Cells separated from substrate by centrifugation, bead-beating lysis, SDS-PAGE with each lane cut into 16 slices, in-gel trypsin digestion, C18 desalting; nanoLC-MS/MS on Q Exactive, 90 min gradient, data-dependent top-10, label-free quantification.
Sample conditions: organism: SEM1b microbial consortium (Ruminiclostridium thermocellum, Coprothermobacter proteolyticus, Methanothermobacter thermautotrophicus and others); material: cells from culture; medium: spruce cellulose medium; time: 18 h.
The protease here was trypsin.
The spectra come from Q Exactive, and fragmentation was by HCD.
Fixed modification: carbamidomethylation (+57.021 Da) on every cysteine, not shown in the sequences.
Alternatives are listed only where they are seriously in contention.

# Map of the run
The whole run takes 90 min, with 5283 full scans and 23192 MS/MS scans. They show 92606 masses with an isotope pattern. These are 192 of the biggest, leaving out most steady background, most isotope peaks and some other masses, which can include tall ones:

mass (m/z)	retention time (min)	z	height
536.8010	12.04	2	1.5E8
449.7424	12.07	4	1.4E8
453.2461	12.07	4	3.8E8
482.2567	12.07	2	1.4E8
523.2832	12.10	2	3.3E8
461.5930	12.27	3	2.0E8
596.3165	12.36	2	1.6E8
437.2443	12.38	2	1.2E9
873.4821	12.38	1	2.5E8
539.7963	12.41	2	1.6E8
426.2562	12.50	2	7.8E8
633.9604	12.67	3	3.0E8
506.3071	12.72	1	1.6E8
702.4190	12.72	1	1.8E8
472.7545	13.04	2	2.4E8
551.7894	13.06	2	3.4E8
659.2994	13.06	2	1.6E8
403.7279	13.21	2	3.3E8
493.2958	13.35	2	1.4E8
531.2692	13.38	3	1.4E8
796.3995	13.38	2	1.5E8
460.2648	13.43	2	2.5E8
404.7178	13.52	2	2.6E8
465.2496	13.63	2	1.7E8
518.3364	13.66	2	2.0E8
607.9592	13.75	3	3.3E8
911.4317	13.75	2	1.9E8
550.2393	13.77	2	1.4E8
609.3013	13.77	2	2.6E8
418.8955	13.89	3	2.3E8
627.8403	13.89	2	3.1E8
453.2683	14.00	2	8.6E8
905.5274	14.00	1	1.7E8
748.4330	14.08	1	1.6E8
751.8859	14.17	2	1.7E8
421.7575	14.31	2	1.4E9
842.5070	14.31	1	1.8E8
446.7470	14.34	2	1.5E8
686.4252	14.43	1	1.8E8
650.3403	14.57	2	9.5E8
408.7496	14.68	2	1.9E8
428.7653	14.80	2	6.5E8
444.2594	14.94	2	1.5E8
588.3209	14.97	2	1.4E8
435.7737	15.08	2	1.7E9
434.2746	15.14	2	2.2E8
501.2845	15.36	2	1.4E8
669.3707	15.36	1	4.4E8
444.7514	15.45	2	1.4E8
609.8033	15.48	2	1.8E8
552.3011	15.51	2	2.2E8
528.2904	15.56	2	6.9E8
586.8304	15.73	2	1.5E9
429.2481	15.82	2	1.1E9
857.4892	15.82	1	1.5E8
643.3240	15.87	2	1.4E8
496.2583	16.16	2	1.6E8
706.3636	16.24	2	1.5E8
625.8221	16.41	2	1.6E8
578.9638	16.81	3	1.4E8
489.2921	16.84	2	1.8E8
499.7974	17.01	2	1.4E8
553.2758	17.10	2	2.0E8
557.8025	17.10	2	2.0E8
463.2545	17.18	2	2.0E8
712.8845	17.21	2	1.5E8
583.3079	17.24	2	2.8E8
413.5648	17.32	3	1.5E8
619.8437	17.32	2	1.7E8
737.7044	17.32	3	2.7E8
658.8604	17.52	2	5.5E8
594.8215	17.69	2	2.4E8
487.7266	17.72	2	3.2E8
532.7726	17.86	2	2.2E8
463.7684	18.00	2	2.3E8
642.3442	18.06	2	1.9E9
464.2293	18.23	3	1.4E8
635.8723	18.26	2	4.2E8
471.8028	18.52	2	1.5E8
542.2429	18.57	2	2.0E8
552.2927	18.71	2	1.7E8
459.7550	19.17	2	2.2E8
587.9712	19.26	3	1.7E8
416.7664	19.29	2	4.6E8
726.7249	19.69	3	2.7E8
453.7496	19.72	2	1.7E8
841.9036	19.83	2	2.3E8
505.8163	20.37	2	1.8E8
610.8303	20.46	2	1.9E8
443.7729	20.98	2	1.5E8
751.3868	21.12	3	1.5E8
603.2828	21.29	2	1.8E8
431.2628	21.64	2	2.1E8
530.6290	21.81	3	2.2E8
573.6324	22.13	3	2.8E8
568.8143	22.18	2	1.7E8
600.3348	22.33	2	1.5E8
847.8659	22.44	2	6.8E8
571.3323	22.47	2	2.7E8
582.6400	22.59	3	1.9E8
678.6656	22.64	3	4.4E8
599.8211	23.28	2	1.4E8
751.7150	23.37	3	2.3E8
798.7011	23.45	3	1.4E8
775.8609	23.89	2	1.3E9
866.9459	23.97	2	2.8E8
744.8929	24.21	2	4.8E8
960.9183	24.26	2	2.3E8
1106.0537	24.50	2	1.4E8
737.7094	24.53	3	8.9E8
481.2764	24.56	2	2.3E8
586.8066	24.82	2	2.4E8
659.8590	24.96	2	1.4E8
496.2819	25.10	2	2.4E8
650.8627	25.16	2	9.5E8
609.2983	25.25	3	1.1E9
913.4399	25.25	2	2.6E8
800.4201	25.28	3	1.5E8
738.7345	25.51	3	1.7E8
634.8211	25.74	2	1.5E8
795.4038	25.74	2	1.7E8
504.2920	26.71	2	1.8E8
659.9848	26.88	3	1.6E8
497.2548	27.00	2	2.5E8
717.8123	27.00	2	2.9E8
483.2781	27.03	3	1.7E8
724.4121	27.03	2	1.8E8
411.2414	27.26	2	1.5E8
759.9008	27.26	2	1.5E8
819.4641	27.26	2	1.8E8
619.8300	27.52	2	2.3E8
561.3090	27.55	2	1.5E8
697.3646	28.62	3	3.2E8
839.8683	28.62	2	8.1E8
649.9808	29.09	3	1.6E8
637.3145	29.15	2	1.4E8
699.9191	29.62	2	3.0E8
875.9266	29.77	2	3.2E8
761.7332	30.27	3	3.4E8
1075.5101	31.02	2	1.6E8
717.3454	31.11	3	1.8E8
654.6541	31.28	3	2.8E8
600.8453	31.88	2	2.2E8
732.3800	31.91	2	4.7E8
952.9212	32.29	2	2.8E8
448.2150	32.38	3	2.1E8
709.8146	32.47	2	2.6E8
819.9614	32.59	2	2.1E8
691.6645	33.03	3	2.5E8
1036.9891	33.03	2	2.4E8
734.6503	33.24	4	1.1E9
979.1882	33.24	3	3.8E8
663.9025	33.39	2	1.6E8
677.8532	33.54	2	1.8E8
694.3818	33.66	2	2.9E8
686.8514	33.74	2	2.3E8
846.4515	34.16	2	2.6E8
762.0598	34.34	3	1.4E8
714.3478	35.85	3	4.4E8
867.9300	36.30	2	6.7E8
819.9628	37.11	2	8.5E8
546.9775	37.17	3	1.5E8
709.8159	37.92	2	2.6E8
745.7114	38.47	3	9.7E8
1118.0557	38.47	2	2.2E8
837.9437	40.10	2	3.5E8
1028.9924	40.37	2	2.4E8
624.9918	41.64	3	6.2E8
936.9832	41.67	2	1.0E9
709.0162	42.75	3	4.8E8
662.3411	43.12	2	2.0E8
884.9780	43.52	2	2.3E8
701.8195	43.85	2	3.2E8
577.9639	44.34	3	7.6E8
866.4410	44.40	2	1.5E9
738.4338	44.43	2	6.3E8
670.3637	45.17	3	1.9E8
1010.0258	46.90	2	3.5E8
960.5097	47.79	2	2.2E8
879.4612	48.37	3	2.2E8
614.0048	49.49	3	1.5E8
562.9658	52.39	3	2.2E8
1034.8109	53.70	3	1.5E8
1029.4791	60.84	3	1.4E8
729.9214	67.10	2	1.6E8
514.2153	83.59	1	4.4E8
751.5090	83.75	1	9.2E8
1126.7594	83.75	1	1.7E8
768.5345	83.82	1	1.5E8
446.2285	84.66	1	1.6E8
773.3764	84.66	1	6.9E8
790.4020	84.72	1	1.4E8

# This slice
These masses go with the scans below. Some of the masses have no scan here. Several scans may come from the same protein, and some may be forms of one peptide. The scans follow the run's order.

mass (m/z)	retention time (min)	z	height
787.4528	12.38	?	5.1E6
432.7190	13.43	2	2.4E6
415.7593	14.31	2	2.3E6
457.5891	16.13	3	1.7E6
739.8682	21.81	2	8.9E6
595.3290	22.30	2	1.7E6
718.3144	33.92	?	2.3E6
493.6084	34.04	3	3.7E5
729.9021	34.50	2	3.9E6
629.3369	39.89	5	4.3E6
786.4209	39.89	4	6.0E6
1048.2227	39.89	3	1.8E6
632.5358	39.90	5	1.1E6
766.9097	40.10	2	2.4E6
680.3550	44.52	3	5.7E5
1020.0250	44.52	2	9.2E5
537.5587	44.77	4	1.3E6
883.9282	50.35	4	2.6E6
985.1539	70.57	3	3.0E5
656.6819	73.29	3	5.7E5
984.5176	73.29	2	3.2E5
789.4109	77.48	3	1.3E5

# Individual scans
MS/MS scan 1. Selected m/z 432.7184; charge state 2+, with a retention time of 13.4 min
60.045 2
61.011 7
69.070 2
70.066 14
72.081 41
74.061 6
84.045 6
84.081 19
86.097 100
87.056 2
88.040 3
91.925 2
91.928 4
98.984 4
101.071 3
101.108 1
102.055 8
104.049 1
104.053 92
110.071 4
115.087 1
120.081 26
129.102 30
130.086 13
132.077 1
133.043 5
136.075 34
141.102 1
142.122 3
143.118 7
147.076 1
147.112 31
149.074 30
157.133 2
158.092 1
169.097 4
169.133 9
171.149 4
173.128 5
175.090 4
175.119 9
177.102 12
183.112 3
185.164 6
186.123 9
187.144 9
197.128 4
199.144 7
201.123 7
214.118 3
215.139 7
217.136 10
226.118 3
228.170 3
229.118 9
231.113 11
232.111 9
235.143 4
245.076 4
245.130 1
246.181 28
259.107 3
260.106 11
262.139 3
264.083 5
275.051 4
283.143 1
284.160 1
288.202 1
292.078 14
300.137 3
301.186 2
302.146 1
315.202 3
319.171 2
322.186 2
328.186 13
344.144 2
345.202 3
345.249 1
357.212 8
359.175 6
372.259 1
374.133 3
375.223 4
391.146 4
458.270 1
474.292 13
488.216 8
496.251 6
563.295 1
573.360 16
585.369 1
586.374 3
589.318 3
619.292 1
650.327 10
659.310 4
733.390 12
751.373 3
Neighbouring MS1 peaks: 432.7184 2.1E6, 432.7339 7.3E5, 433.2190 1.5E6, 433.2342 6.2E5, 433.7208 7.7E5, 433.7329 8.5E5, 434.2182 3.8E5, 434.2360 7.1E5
Peptide matches:
1. MCVVEVK (0.99)
Peak assignments:
104.05	M immonium
72.08	V immonium
147.11	y1
129.10	y1-H2O
246.18	y2
84.08	K-NH3 immonium
573.36	y5
292.08	b2
130.09	y1-NH3
328.19	int VVE
474.29	y4
733.39	y6
488.22	int CVVE
357.21	y3-H2O
102.06	E immonium
84.05	E-H2O immonium
359.18	int CVV
264.08	a2
133.04	C(cam) immonium
375.22	y3
391.15	b3
228.17	y2-H2O
101.11	K immonium

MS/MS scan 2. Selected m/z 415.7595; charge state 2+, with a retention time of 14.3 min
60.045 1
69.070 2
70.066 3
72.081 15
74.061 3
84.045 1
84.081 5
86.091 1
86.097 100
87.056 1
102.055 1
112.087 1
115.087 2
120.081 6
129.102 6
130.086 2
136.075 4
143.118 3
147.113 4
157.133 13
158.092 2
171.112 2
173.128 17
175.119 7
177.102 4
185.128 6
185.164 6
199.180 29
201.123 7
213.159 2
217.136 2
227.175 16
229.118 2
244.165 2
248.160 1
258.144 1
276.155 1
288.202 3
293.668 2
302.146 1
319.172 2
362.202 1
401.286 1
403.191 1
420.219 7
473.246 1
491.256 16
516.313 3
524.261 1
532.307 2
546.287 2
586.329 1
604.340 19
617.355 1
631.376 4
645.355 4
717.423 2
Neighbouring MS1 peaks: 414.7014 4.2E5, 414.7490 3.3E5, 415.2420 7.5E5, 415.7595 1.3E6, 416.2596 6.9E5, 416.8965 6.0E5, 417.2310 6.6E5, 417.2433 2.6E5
Peptide matches:
1. LLIATGSR (0.55)
2. LLIACIK (0.35)
The evidence is split between these peptides.
Peak assignments under the best match:
86.10	L/I immonium
199.18	a2
604.34	y6
227.18	b2
491.26	y5
157.13	int IA-CO
175.12	y1
420.22	y4
185.13	int IA
74.06	T immonium
717.42	y7
319.17	y3
158.09	y1-NH3
293.67	y6-H2O++
586.33	y6-H2O
473.25	y5-H2O
60.05	S immonium
302.15	y3-NH3
403.19	y4-NH3
112.09	R-NH3 immonium

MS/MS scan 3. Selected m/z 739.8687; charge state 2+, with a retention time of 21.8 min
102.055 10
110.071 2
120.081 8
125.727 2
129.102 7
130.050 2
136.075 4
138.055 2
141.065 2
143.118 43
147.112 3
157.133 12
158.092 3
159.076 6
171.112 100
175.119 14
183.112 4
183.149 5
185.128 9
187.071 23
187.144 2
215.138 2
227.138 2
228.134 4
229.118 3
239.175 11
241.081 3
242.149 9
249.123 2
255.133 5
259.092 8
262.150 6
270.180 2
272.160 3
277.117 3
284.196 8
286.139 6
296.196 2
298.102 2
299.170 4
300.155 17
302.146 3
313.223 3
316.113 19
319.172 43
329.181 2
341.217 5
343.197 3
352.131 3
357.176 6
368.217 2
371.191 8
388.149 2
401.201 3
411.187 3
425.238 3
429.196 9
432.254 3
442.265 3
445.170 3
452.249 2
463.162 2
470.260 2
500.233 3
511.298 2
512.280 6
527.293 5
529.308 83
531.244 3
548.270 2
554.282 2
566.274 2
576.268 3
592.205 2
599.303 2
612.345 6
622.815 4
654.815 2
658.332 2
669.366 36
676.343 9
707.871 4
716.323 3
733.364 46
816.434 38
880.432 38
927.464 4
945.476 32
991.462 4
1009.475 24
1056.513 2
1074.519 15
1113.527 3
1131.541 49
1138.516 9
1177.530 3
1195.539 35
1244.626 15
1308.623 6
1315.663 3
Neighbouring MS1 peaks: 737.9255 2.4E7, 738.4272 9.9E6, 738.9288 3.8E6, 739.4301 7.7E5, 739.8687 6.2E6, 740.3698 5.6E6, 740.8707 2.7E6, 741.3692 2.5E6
Peptide matches:
1. VALGEEFGM(ox)PIGSR (0.99)
Peak assignments:
171.11	b2
529.31	y5
1131.54	y11-CH4SO
733.36	y7
319.17	y3
143.12	a2
816.43	y8-CH4SO
880.43	y8
669.37	y7-CH4SO
1195.54	y11
945.48	y9-CH4SO
1009.48	y9
187.07	int GE
316.11	int GEE
300.16	int LGE
1074.52	y10-CH4SO
1244.63	y12-CH4SO
175.12	y1
157.13	int AL-CO
102.06	E immonium
185.13	int AL
429.20	int LGEE
1138.52	y10
676.34	y6
242.15	int ALG
259.09	int EE
284.20	b3
120.08	F immonium
371.19	int ALGE
262.15	y2
159.08	int GE-CO
612.35	y6-CH4SO
1308.62	y12
512.28	y5-NH3
341.22	b4
707.87	p-CH4SO++
991.46	y9-H2O
622.82	y12-CH4SO++
352.13	int FGM(ox)
158.09	y1-NH3
432.25	y4
241.08	int EE-H2O
442.27	a5
277.12	int EF
1177.53	y11-H2O
1315.66	y13-CH4SO
302.15	y3-NH3
313.22	a4
298.10	int GEE-H2O
511.30	y5-H2O
599.30	b6
249.12	int EF-CO
470.26	b5
654.82	y12++
452.25	b5-H2O
658.33	y6-H2O

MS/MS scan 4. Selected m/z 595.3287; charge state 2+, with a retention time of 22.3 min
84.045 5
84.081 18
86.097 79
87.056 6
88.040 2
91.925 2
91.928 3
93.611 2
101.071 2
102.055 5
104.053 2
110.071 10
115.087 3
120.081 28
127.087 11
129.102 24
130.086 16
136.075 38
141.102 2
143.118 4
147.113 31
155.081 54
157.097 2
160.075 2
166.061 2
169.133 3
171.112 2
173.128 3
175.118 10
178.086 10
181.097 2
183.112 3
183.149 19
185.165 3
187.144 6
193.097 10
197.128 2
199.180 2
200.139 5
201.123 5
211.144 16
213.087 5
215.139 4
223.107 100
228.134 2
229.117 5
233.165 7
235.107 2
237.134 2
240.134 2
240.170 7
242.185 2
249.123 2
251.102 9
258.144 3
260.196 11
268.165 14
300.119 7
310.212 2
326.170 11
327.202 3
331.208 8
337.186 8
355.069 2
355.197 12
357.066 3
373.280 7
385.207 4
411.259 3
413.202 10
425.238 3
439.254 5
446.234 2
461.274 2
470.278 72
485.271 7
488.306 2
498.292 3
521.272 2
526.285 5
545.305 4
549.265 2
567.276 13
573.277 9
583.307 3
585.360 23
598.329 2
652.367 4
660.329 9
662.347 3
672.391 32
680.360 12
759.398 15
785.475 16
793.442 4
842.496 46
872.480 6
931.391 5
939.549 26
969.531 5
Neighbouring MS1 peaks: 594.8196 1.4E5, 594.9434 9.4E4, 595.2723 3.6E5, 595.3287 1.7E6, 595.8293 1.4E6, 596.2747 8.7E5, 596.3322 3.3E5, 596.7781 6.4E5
Peptide matches:
1. SYPGISPDIIK (0.99)
Peak assignments:
223.11	a2
86.10	L/I immonium
470.28	y9++
155.08	int PG
842.50	y8
136.08	Y immonium
672.39	y6
147.11	y1
939.55	y9
129.10	y1-H2O
585.36	y5
84.08	K-NH3 immonium
785.48	y7
130.09	y1-NH3
268.17	int PGI
567.28	int PGISPD
355.20	int PGIS
127.09	int PG-CO
326.17	int PDI
260.20	y2
413.20	int ISPD
251.10	b2
373.28	y3
300.12	int SPD
201.12	int IS
439.25	int PDII
213.09	int PD
229.12	int DI
143.12	int GI-CO
258.14	int GIS
173.13	int IS-CO
183.11	int IS-H2O
461.27	y9-H2O++
171.11	int GI
88.04	D immonium
242.19	y2-H2O
240.13	int GIS-H2O
488.31	y4
Probable co-eluting peptide: GYPLVDVDGVR (2+, m/z 595.31): y1 175.12, y3 331.21, y4 446.23, y5 545.31, y6 660.33, y7 759.40, y8 872.48, y9 969.53

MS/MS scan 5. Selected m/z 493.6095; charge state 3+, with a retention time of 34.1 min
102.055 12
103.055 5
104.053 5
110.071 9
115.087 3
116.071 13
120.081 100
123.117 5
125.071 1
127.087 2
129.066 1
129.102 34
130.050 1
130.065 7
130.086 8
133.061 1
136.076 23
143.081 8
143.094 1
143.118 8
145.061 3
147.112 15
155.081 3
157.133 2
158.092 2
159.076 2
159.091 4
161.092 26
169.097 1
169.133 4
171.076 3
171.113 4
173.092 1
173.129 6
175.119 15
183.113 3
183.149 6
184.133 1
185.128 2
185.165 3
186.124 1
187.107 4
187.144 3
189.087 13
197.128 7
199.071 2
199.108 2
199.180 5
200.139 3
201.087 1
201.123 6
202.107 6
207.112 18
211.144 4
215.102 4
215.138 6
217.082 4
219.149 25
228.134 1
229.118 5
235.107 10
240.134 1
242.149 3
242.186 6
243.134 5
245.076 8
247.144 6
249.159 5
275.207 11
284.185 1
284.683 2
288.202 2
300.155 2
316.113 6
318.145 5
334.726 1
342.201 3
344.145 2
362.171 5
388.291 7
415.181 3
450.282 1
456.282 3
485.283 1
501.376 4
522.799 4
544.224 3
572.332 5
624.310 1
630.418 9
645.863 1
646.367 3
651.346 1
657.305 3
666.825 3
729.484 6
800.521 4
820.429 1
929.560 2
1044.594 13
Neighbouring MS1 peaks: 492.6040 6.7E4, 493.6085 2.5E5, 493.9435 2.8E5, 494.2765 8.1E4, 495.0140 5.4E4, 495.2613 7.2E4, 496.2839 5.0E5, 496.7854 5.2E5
Peptide matches:
1. TSFVDEAVEILKK (0.99)
Peak assignments:
120.08	F immonium
129.10	y1-H2O
161.09	a2
147.11	y1
189.09	b2
1044.59	y9
102.06	E immonium
275.21	y2
630.42	y5
130.09	y1-NH3
388.29	y3
316.11	int DEA
729.48	y6
318.15	b3-H2O
362.17	int FVD
572.33	y10++
800.52	y7
501.38	y4
522.80	y9++
415.18	int VDEA
342.20	int VEI
456.28	y8-H2O++
171.08	b2-H2O
929.56	y8
300.16	int EAV
344.15	int VDE
645.86	y11++

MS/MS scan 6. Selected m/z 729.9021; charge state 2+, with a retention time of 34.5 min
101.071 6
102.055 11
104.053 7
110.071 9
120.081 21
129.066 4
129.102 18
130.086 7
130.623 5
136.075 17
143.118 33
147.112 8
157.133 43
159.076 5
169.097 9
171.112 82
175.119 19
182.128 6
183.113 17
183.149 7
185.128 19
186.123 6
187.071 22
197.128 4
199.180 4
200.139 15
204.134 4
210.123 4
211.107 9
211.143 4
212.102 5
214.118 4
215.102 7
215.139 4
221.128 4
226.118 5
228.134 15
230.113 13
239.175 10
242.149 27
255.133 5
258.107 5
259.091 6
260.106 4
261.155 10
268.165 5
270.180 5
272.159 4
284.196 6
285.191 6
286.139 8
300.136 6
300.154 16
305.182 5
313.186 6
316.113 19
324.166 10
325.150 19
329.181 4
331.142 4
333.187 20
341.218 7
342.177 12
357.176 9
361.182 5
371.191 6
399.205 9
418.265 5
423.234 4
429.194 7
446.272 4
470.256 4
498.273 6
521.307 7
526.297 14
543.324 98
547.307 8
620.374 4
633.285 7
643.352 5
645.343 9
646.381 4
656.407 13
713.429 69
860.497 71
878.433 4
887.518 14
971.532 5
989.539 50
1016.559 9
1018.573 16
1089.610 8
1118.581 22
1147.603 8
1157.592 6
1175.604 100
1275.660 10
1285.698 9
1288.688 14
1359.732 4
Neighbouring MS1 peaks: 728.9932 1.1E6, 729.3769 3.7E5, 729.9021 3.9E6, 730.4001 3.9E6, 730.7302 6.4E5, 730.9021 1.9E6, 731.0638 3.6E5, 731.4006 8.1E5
Peptide matches:
1. VAIGEEFGLPIGTR (0.99)
Peak assignments:
1175.60	y11
543.32	y5
171.11	b2
860.50	y8
713.43	y7
989.54	y9
157.13	int AI-CO
143.12	a2
242.15	int AIG
187.07	int GE
1118.58	y10
120.08	F immonium
333.19	y3
316.11	int GEE
175.12	y1
185.13	int AI
300.15	int IGE
1288.69	y12
526.30	y5-NH3
656.41	y6
102.06	E immonium
341.22	b4
429.19	int IGEE
183.15	int LP-CO
259.09	int EE
284.20	b3
1157.59	y11-H2O
371.19	int AIGE
159.08	int GT
971.53	y9-H2O
268.17	int GLP
446.27	y4
272.16	int IGT
211.14	int LP
470.26	b5
1359.73	y13
Probable co-eluting peptide: QVNVPAMVVFINK (2+, m/z 729.91): y1 147.11, b2 228.13, y2 261.16, b3 342.18, y4 521.31, y5 620.37, y9 1018.57

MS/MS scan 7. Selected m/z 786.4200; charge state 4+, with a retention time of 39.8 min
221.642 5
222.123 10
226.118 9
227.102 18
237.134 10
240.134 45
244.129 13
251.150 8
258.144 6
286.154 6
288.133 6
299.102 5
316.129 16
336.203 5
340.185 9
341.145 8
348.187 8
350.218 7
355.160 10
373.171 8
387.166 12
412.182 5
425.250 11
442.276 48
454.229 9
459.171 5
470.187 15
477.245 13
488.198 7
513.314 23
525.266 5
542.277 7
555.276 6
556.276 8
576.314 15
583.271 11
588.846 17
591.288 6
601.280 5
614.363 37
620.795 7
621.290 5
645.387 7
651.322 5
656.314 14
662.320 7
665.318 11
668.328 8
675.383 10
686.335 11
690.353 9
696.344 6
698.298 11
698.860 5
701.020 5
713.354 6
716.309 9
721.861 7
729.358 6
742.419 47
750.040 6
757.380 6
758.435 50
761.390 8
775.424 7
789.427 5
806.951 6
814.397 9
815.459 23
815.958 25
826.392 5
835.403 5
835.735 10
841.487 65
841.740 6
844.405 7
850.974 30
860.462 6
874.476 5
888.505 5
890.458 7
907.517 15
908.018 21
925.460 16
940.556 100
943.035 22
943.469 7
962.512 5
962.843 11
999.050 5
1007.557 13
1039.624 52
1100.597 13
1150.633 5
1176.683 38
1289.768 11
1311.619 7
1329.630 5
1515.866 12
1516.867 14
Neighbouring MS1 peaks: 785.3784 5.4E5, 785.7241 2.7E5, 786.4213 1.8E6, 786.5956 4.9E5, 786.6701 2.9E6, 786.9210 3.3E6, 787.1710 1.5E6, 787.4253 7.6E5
Peptide matches:
1. EKDDIDKVWEALANPELHVVVQTAPAVR (0.99)
Peak assignments:
940.56	y9
841.49	y8
1039.62	y10
758.44	y14++
442.28	y4
742.42	y7
240.13	b2-H2O
1176.68	y11
614.36	y6
850.97	y16++
815.96	y15++ isotope
513.31	y5
815.46	y15++
943.04	y18++
908.02	y17++ isotope
227.10	int PE
588.85	y11++
316.13	int WE
925.46	b8-H2O
470.19	b4-H2O
576.31	int PELHV
907.52	y17++
656.31	b11-H2O++
1516.87	y14 isotope
1100.60	y20++
477.25	int PELH
244.13	int KD
1007.56	y19++
1515.87	y14
387.17	int WEA
1289.77	y12
425.25	y4-NH3
962.84	y26+++ isotope
583.27	b5-H2O
665.32	b11++
698.30	b6-H2O
355.16	b3-H2O
675.38	int PELHVV
237.13	int HV
340.19	int PEL
814.40	b14++
454.23	int NPEL
716.31	b6
341.15	int NPE
251.15	int LH
556.28	b9-H2O++
373.17	b3
721.86	b12++
350.22	int LHV
620.80	b10-H2O++
488.20	b4
645.39	y12++
943.47	b8
1311.62	b11-H2O
844.41	b7
757.38	b13++
286.15	int VW
806.95	y15-NH3++
713.35	b12-NH3++
288.13	int WE-CO
258.14	b2
999.05	y19-NH3++
826.39	b7-H2O
1329.63	b11
412.18	int ANPE
962.51	y26+++
601.28	b5
459.17	int DDID
221.64	y4++
336.20	int HVV
621.29	b10-NH3++

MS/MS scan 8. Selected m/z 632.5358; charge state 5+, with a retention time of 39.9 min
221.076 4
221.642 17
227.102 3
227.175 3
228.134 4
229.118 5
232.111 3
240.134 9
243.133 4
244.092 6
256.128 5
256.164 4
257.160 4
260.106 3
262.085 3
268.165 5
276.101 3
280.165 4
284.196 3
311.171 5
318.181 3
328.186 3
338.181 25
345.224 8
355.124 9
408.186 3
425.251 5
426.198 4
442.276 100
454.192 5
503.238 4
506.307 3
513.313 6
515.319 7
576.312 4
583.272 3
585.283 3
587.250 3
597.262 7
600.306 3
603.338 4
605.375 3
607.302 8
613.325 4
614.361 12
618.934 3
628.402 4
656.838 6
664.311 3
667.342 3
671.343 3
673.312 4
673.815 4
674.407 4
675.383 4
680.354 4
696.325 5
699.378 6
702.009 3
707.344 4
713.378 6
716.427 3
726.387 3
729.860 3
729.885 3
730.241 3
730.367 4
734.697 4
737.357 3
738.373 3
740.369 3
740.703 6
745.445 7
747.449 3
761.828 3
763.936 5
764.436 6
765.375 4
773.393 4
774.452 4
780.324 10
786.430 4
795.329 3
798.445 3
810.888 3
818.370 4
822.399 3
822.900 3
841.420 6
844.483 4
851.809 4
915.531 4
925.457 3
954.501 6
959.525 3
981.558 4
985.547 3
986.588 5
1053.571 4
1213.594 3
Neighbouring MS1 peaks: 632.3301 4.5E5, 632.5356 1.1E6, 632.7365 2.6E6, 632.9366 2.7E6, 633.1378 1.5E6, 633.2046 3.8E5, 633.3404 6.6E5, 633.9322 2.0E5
Peptide matches:
1. EKDDIDKVW(ox)EALANPELHVVVQTAPAVR (0.35)
Peak assignments:
442.28	y4
221.64	y4++
614.36	y6
240.13	b2-H2O
345.22	y3
513.31	y5
740.70	b19+++ isotope
268.17	int PAV
425.25	y4-NH3
256.16	int ALA
673.82	b11++ isotope
257.16	y5++
673.31	b11++
707.34	b18+++
675.38	int PELHVV
773.39	b20+++
730.37	b12++ isotope
765.38	b13++
576.31	int PELHV
822.90	b14++ isotope
729.86	b12++
583.27	b5-H2O
664.31	b11-H2O++
740.37	b19+++
822.40	b14++
925.46	b8-H2O

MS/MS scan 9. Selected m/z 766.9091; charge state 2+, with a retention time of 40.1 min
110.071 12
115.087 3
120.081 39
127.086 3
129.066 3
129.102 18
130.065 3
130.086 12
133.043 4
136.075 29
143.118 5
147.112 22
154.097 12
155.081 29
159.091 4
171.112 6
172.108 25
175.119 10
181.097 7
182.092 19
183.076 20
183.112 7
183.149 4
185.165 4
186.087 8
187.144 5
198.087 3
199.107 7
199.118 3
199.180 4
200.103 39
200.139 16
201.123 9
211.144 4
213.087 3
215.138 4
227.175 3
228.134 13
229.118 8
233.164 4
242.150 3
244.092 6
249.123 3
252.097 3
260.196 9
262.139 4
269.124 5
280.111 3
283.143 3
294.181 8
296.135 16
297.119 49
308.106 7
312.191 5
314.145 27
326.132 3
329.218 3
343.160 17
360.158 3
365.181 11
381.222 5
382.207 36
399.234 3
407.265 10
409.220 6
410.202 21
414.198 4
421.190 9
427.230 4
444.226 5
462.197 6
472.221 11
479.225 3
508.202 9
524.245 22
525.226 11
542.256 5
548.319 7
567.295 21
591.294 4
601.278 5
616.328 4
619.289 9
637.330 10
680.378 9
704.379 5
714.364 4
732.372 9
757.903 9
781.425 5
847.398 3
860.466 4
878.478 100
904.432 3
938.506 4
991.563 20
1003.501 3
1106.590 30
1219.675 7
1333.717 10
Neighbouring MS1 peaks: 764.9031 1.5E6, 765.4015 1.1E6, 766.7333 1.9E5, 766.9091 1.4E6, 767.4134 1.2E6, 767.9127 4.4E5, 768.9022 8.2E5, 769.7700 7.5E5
Peptide matches:
1. QANIDIPTLCFLK (0.99)
Peak assignments:
878.48	y7
297.12	b3-NH3
120.08	F immonium
200.10	b2
382.21	y6-H2O++
1106.59	y9
314.15	b3
172.11	a2
524.25	b5-H2O
147.11	y1
410.20	b4-NH3
567.30	y4
991.56	y8
183.08	b2-NH3
182.09	b2-H2O
129.10	y1-H2O
343.16	int NID
296.14	b3-H2O
200.14	int NI-CO
228.13	int NI
130.09	y1-NH3
472.22	int PTLC
525.23	b5-NH3
637.33	b6-H2O
1333.72	y11
407.27	y3
260.20	y2
757.90	p-H2O++
619.29	int PTLCF
732.37	int PTLCFL
421.19	int LCF
201.12	int ID-CO
680.38	y5
294.18	int IPT-H2O
229.12	int ID
186.09	int AN
181.10	int PT-H2O
1219.68	y10
308.11	int CF
199.11	int PT
409.22	b4-H2O
171.11	int PT-CO
312.19	int IPT
187.14	int TL-CO
542.26	b5
781.43	y6
215.14	int TL
133.04	C(cam) immonium
211.14	int IP
414.20	int ANID
183.15	int IP-CO
427.23	b4
860.47	y7-H2O
280.11	int CF-CO
399.23	a4

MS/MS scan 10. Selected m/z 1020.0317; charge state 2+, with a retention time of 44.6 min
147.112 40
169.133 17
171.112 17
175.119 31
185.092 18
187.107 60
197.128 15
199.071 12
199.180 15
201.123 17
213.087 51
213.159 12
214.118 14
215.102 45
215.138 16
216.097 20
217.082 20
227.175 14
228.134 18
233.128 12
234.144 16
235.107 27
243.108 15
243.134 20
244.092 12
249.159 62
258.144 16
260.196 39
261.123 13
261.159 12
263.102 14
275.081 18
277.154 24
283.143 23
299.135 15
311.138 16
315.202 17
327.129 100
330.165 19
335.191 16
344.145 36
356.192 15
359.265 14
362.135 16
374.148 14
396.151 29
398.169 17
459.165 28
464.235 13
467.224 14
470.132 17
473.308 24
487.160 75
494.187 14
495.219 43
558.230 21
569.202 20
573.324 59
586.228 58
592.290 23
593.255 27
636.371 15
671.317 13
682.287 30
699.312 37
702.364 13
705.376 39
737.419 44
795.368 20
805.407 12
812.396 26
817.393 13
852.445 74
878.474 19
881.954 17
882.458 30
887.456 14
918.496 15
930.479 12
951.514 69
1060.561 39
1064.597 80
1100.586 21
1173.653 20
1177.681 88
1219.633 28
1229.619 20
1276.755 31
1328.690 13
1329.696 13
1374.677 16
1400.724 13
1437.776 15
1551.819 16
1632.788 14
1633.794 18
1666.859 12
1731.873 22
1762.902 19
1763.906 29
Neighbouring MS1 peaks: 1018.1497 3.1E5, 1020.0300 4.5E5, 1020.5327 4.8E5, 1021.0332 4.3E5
Peptide matches:
1. IYPDNCVLLVDTYNVLK (0.99)
Peak assignments:
327.13	int PDN
1177.68	y10
1064.60	y9
487.16	int PDNC
852.45	y7
951.51	y8
249.16	a2
586.23	int PDNCV
737.42	y6
147.11	y1
260.20	y2
699.31	int PDNCVL
1276.76	y11
882.46	y15++ isotope
1763.91	y15 isotope
473.31	y4
277.15	b2
1762.90	y15
881.95	y15++
636.37	y5
356.19	b3-H2O
494.19	int DTYN
359.27	y3
374.15	int NCV

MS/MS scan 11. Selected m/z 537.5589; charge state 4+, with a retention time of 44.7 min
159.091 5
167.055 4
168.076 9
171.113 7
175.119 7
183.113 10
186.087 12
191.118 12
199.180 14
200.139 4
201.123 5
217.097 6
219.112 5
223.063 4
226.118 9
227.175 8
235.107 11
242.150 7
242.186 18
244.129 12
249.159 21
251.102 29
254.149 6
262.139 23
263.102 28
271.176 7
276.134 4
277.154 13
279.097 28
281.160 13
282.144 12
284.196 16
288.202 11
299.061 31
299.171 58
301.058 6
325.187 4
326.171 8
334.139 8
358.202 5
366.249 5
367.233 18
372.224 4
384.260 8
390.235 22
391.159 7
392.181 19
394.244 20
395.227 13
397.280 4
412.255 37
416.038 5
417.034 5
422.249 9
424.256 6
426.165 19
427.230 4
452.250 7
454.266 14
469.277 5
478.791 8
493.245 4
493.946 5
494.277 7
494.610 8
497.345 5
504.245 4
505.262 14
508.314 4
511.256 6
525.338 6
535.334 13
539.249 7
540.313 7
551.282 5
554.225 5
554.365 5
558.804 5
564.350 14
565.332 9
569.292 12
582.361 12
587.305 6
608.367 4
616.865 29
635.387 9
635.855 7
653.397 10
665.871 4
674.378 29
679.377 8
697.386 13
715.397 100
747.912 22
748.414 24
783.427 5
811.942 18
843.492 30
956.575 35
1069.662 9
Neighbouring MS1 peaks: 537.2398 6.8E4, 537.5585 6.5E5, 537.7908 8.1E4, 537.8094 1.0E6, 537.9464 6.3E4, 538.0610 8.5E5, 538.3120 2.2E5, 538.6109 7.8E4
Peptide matches:
1. QGLLLGAFDYILKPLDKDK (0.99)
Peak assignments:
715.40	y6
299.17	b3
412.26	b4
956.58	y8
843.49	y7
616.87	y10++
674.38	y11++
251.10	int DY-CO
263.10	int FD
279.10	int DY
748.41	y12++ isotope
262.14	y2
390.24	y3
747.91	y12++
249.16	int YI-CO
394.24	b4-H2O
426.17	int FDY
392.18	int DYI
242.19	int LK
811.94	y14++
284.20	int GLL
564.35	b6-H2O
454.27	int KPLD
505.26	y4
199.18	int LL-CO
277.15	int YI
697.39	y6-H2O
535.33	y9++
281.16	b3-H2O
395.23	b4-NH3
244.13	y2-H2O
569.29	int PLDKD
582.36	b6
191.12	int AF-CO
186.09	b2
282.14	b3-NH3
235.11	int FD-CO
653.40	b7
168.08	b2-H2O
635.39	b7-H2O
1069.66	y9
422.25	y7++
565.33	b6-NH3
326.17	int PLD
478.79	y8++
384.26	a4
334.14	int AFD
227.18	int LL
171.11	int GL
242.15	int LGA
271.18	a3
539.25	int FDYI
391.16	int GAFD
525.34	b5
219.11	int AF
358.20	y6++
497.35	a5
783.43	y13++
554.37	a6
665.87	y11-NH3++
397.28	int GLLL
276.13	int GAF
372.22	y3-H2O
508.31	b5-NH3

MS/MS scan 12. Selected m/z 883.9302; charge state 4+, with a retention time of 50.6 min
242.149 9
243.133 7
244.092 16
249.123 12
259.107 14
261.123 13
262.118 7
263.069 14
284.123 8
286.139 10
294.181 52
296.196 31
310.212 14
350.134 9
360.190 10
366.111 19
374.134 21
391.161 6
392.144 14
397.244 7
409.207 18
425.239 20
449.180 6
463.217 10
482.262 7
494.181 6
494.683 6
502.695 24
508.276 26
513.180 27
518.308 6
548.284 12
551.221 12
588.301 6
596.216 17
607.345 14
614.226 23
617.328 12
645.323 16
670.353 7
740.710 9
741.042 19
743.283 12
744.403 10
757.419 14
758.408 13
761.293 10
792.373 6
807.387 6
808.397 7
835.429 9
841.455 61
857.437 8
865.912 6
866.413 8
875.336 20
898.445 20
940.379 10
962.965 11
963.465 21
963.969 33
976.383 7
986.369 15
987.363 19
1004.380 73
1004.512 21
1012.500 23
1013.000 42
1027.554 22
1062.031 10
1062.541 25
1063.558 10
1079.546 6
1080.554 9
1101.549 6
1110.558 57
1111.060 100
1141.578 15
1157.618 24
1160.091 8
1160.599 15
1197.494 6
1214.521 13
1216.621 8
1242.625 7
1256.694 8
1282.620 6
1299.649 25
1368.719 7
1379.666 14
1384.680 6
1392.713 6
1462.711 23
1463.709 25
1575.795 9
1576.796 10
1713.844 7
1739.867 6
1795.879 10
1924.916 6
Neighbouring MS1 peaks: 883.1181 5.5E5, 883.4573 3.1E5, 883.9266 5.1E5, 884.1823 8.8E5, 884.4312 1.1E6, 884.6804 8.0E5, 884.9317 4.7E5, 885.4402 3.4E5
Peptide matches: no confident match

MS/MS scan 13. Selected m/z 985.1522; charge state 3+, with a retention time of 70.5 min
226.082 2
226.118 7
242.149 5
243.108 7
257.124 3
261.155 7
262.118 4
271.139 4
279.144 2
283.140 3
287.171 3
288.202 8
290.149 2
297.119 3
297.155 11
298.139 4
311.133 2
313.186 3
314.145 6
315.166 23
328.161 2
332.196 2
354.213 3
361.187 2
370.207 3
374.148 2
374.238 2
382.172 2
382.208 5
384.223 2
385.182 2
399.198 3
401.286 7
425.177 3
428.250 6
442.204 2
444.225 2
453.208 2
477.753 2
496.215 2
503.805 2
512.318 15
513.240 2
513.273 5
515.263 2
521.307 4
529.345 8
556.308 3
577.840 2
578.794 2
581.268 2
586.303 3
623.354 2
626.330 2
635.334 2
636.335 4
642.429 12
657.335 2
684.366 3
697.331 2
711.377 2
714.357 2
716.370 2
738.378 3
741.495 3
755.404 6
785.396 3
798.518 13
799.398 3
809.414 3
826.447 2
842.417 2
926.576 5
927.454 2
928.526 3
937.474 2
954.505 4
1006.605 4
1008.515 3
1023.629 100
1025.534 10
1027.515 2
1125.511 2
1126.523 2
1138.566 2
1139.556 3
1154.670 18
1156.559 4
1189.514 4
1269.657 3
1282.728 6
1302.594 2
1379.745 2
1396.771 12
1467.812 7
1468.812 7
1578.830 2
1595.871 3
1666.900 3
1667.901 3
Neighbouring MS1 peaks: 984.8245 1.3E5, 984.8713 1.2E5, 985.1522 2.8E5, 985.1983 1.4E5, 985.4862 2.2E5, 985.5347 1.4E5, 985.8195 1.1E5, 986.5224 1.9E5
Peptide matches:
1. IAFAANQLVFN(deam)ISNFIDM(ox)QYDFINK (0.45)
2. IAFAANQLVFNISN(deam)FIDM(ox)QYDFINK (0.40)
3. IAFAANQLVFNISNFIDM(ox)QYDFINK with an M+1 precursor (0.05)
The 1 Da shift has two readings: isotope or deamidation.
Peak assignments under the best match:
261.16	y2
1189.51	y9
521.31	y4
636.34	y5
799.40	y6
928.53	b9
374.24	y3
1302.59	y10
716.37	b7
1126.52	y9-CH4SO isotope
1125.51	y9-CH4SO
927.45	y7
332.20	b3

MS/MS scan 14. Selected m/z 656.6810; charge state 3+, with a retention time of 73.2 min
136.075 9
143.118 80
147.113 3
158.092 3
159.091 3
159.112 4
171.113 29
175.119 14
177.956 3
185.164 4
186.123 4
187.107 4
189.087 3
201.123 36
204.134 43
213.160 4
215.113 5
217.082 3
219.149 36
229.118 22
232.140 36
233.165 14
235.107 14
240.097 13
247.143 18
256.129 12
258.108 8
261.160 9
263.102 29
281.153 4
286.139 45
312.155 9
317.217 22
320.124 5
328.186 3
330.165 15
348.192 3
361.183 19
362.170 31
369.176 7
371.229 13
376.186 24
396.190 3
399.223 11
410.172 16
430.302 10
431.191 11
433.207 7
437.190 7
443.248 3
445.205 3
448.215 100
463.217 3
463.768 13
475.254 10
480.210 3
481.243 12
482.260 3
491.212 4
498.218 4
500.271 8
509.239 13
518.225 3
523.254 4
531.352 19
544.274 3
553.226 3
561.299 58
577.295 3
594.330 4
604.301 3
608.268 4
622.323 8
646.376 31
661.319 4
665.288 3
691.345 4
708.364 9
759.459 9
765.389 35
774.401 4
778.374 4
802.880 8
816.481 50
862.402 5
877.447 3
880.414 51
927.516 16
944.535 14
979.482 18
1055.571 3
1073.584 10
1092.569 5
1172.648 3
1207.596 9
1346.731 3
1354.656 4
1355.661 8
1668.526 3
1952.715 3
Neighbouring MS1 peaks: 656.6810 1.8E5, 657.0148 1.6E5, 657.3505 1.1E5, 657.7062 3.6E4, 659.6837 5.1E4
Peptide matches:
1. VFDFISSVEQGIDTLIGK (0.99)
Peak assignments:
816.48	y8
286.14	int GID
204.13	y2
219.15	a2
362.17	b3
646.38	y6
376.19	int DFI
317.22	y3
531.35	y5
247.14	b2
927.52	y9-NH3
410.17	int FDF
330.17	int IDT
944.54	y9
463.77	y9-H2O++
371.23	y7-H2O++
509.24	b4
481.24	a4
430.30	y4
1073.58	y10
759.46	y7
312.16	int IDT-H2O
622.32	b5
187.11	y2-NH3
594.33	a5
186.12	y2-H2O
778.37	b7-H2O
159.11	y3++
523.25	int FDFI
691.35	b6-H2O
1172.65	y11
877.45	b8-H2O
147.11	y1
463.22	int DFIS
1055.57	y10-H2O
348.19	int FIS
443.25	int IDTL

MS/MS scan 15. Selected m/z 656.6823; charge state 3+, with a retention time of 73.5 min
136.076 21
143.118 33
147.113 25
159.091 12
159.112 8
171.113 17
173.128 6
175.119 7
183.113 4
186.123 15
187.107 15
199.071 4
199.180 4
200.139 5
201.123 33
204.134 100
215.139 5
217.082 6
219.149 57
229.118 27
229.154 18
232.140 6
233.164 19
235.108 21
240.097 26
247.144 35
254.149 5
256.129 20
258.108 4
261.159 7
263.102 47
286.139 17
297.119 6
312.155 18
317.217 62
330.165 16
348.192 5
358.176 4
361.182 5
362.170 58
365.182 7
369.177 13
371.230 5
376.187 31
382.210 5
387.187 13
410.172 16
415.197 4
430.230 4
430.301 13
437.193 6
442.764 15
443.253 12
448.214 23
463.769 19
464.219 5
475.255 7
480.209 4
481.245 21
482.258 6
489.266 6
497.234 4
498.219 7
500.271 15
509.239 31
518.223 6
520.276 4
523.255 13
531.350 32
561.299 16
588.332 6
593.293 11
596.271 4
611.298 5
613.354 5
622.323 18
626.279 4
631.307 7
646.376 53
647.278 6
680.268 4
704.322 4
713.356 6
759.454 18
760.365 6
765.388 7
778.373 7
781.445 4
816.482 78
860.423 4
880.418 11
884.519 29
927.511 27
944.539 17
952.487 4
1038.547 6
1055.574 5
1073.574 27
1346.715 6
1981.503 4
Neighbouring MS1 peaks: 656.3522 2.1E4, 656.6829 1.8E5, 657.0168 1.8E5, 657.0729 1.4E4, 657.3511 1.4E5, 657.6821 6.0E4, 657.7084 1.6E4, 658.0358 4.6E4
Same precursor as scan 14 and at about the same time. Recurring here: scan 14's y3++, y4, y5, y6, y7, y8, y9 and y10.
Peptide matches:
1. VFDFISSVEQGIDTLIGK (0.99)
Peak assignments:
204.13	y2
816.48	y8
317.22	y3
362.17	b3
219.15	a2
646.38	y6
263.10	int FD
247.14	b2
201.12	int IS
143.12	int GI-CO
531.35	y5
376.19	int DFI
509.24	b4
229.12	int VE
1073.57	y10
927.51	y9-NH3
240.10	int EQ-H2O
147.11	y1
235.11	int FD-CO
481.25	a4
233.16	int FI-CO
463.77	y9-H2O++
759.45	y7
622.32	b5
312.16	int IDT-H2O
171.11	int GI
944.54	y9
286.14	int GID
330.17	int IDT
410.17	int FDF
186.12	y2-H2O
187.11	y2-NH3
430.30	y4
523.26	int FDFI
387.19	int GIDT
159.11	y3++
261.16	int FI
778.37	b7-H2O
173.13	int IS-CO
217.08	int DT
1346.72	y13
1055.57	y10-H2O
215.14	int TL
348.19	int FIS
371.23	y7-H2O++
258.11	int EQ
199.07	int DT-H2O
183.11	int IS-H2O

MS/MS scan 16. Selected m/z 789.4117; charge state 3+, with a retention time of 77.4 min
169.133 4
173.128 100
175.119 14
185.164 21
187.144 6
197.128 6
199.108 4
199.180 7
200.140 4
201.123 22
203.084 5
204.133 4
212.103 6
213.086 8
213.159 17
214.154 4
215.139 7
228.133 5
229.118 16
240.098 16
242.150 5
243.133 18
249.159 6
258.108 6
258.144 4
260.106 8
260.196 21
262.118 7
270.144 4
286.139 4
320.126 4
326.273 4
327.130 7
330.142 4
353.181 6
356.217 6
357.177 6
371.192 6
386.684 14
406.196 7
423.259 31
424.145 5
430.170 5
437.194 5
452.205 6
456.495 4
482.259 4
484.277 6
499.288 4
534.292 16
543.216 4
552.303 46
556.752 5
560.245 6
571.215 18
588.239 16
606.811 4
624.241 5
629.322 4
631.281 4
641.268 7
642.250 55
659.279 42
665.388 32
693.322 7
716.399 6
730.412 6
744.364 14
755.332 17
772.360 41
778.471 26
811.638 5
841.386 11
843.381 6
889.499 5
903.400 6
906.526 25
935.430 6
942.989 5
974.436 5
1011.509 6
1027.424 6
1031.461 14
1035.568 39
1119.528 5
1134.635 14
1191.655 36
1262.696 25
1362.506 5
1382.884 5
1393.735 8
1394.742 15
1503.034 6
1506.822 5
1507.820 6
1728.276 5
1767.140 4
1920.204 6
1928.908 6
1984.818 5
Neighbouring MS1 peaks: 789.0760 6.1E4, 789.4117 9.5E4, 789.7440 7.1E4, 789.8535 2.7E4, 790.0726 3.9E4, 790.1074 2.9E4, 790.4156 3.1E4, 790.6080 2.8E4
Peptide matches:
1. AIPDNGGFAIM(ox)AGVEQLIEYLK with an M+1 precursor (0.95)
Peak assignments:
552.30	y4
772.36	b8
1035.57	y8
1191.66	y10
665.39	y5
423.26	y3
778.47	y6
1262.70	y11
906.53	y7
260.20	y2
755.33	b8-NH3
534.29	y4-H2O
588.24	int PDNGGF
1134.64	y9
744.36	a8
262.12	int GGF
327.13	int PDN
406.20	int IEY
357.18	int VEQ
353.18	int EQL-H2O
371.19	int EQL
356.22	int LIE
484.28	int EQLI
228.13	int AGV
889.50	y7-NH3
286.14	int GVE

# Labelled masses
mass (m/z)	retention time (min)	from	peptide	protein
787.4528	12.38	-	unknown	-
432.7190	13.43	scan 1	MCVVEVK	Hydrogenase, Fe-only (A3DCA1)
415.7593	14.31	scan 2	LLIATGSR (uncertain)	-
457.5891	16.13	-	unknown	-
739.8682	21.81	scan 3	VALGEEFGM(ox)PIGSR	Hydrogenase, Fe-only (A3DCA1)
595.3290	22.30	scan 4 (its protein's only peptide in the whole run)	SYPGISPDIIK	gatD (rests on one peptide)
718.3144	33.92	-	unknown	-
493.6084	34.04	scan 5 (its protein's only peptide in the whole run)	TSFVDEAVEILKK	Nuclease SbcCD subunit C (A3DDZ9) (rests on one peptide)
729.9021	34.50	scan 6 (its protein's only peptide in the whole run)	VAIGEEFGLPIGTR	Fe only hydrogenase 1 (L7VMG5) (rests on one peptide)
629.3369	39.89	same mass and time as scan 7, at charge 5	EKDDIDKVWEALANPELHVVVQTAPAVR	Hydrogenase, Fe-only (A3DCA1)
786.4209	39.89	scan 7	EKDDIDKVWEALANPELHVVVQTAPAVR	Hydrogenase, Fe-only (A3DCA1)
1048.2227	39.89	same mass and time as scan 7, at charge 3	EKDDIDKVWEALANPELHVVVQTAPAVR	Hydrogenase, Fe-only (A3DCA1)
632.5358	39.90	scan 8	EKDDIDKVW(ox)EALANPELHVVVQTAPAVR (only a guess)	Hydrogenase, Fe-only (A3DCA1), if the peptide is right
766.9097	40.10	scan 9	QANIDIPTLCFLK	Hydrogenase, Fe-only (A3DCA1)
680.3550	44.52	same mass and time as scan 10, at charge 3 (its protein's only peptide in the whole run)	IYPDNCVLLVDTYNVLK	Nicotinate phosphoribosyltransferase (A0A1H3CAE9) (rests on one peptide)
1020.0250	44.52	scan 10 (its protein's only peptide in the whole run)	IYPDNCVLLVDTYNVLK	Nicotinate phosphoribosyltransferase (A0A1H3CAE9) (rests on one peptide)
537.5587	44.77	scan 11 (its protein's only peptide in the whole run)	QGLLLGAFDYILKPLDKDK	Stage 0 sporulation protein A homolog (A3DK80) (rests on one peptide)
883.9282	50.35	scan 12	unknown	-
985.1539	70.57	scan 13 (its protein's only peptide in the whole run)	IAFAANQLVFN(deam)ISNFIDM(ox)QYDFINK (uncertain)	Stage 0 sporulation protein A homolog (A3DK80) (rests on one peptide)
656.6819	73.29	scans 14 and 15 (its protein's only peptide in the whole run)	VFDFISSVEQGIDTLIGK	TROVE domain-containing protein (A3DJ34) (rests on one peptide)
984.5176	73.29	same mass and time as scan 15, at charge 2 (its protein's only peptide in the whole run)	VFDFISSVEQGIDTLIGK	TROVE domain-containing protein (A3DJ34) (rests on one peptide)
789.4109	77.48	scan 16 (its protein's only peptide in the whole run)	AIPDNGGFAIM(ox)AGVEQLIEYLK with an M+1 precursor	Nicotinate phosphoribosyltransferase (A0A1H3CAE9) (rests on one peptide)

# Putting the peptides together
- Scans 1, 3, 7 and 9: 4 peptides of Hydrogenase, Fe-only (Cthe_0342, A3DCA1, Acetivibrio thermocellus). These scans cover residues 27-39, 49-55 and 208-249 of its 582 residues. Scan 8 may belong here too.
- Scans 10 and 16: 2 peptides of Nicotinate phosphoribosyltransferase (SAMN05660923_02432, A0A1H3CAE9, Tepidimicrobium xylanilyticum). These scans cover residues 45-66 and 226-242 of its 484 residues.
- Scans 11 and 13: 2 peptides of Stage 0 sporulation protein A homolog (Cthe_3164, A3DK80, Acetivibrio thermocellus). These scans cover residues 94-112 and 369-393 of its 544 residues.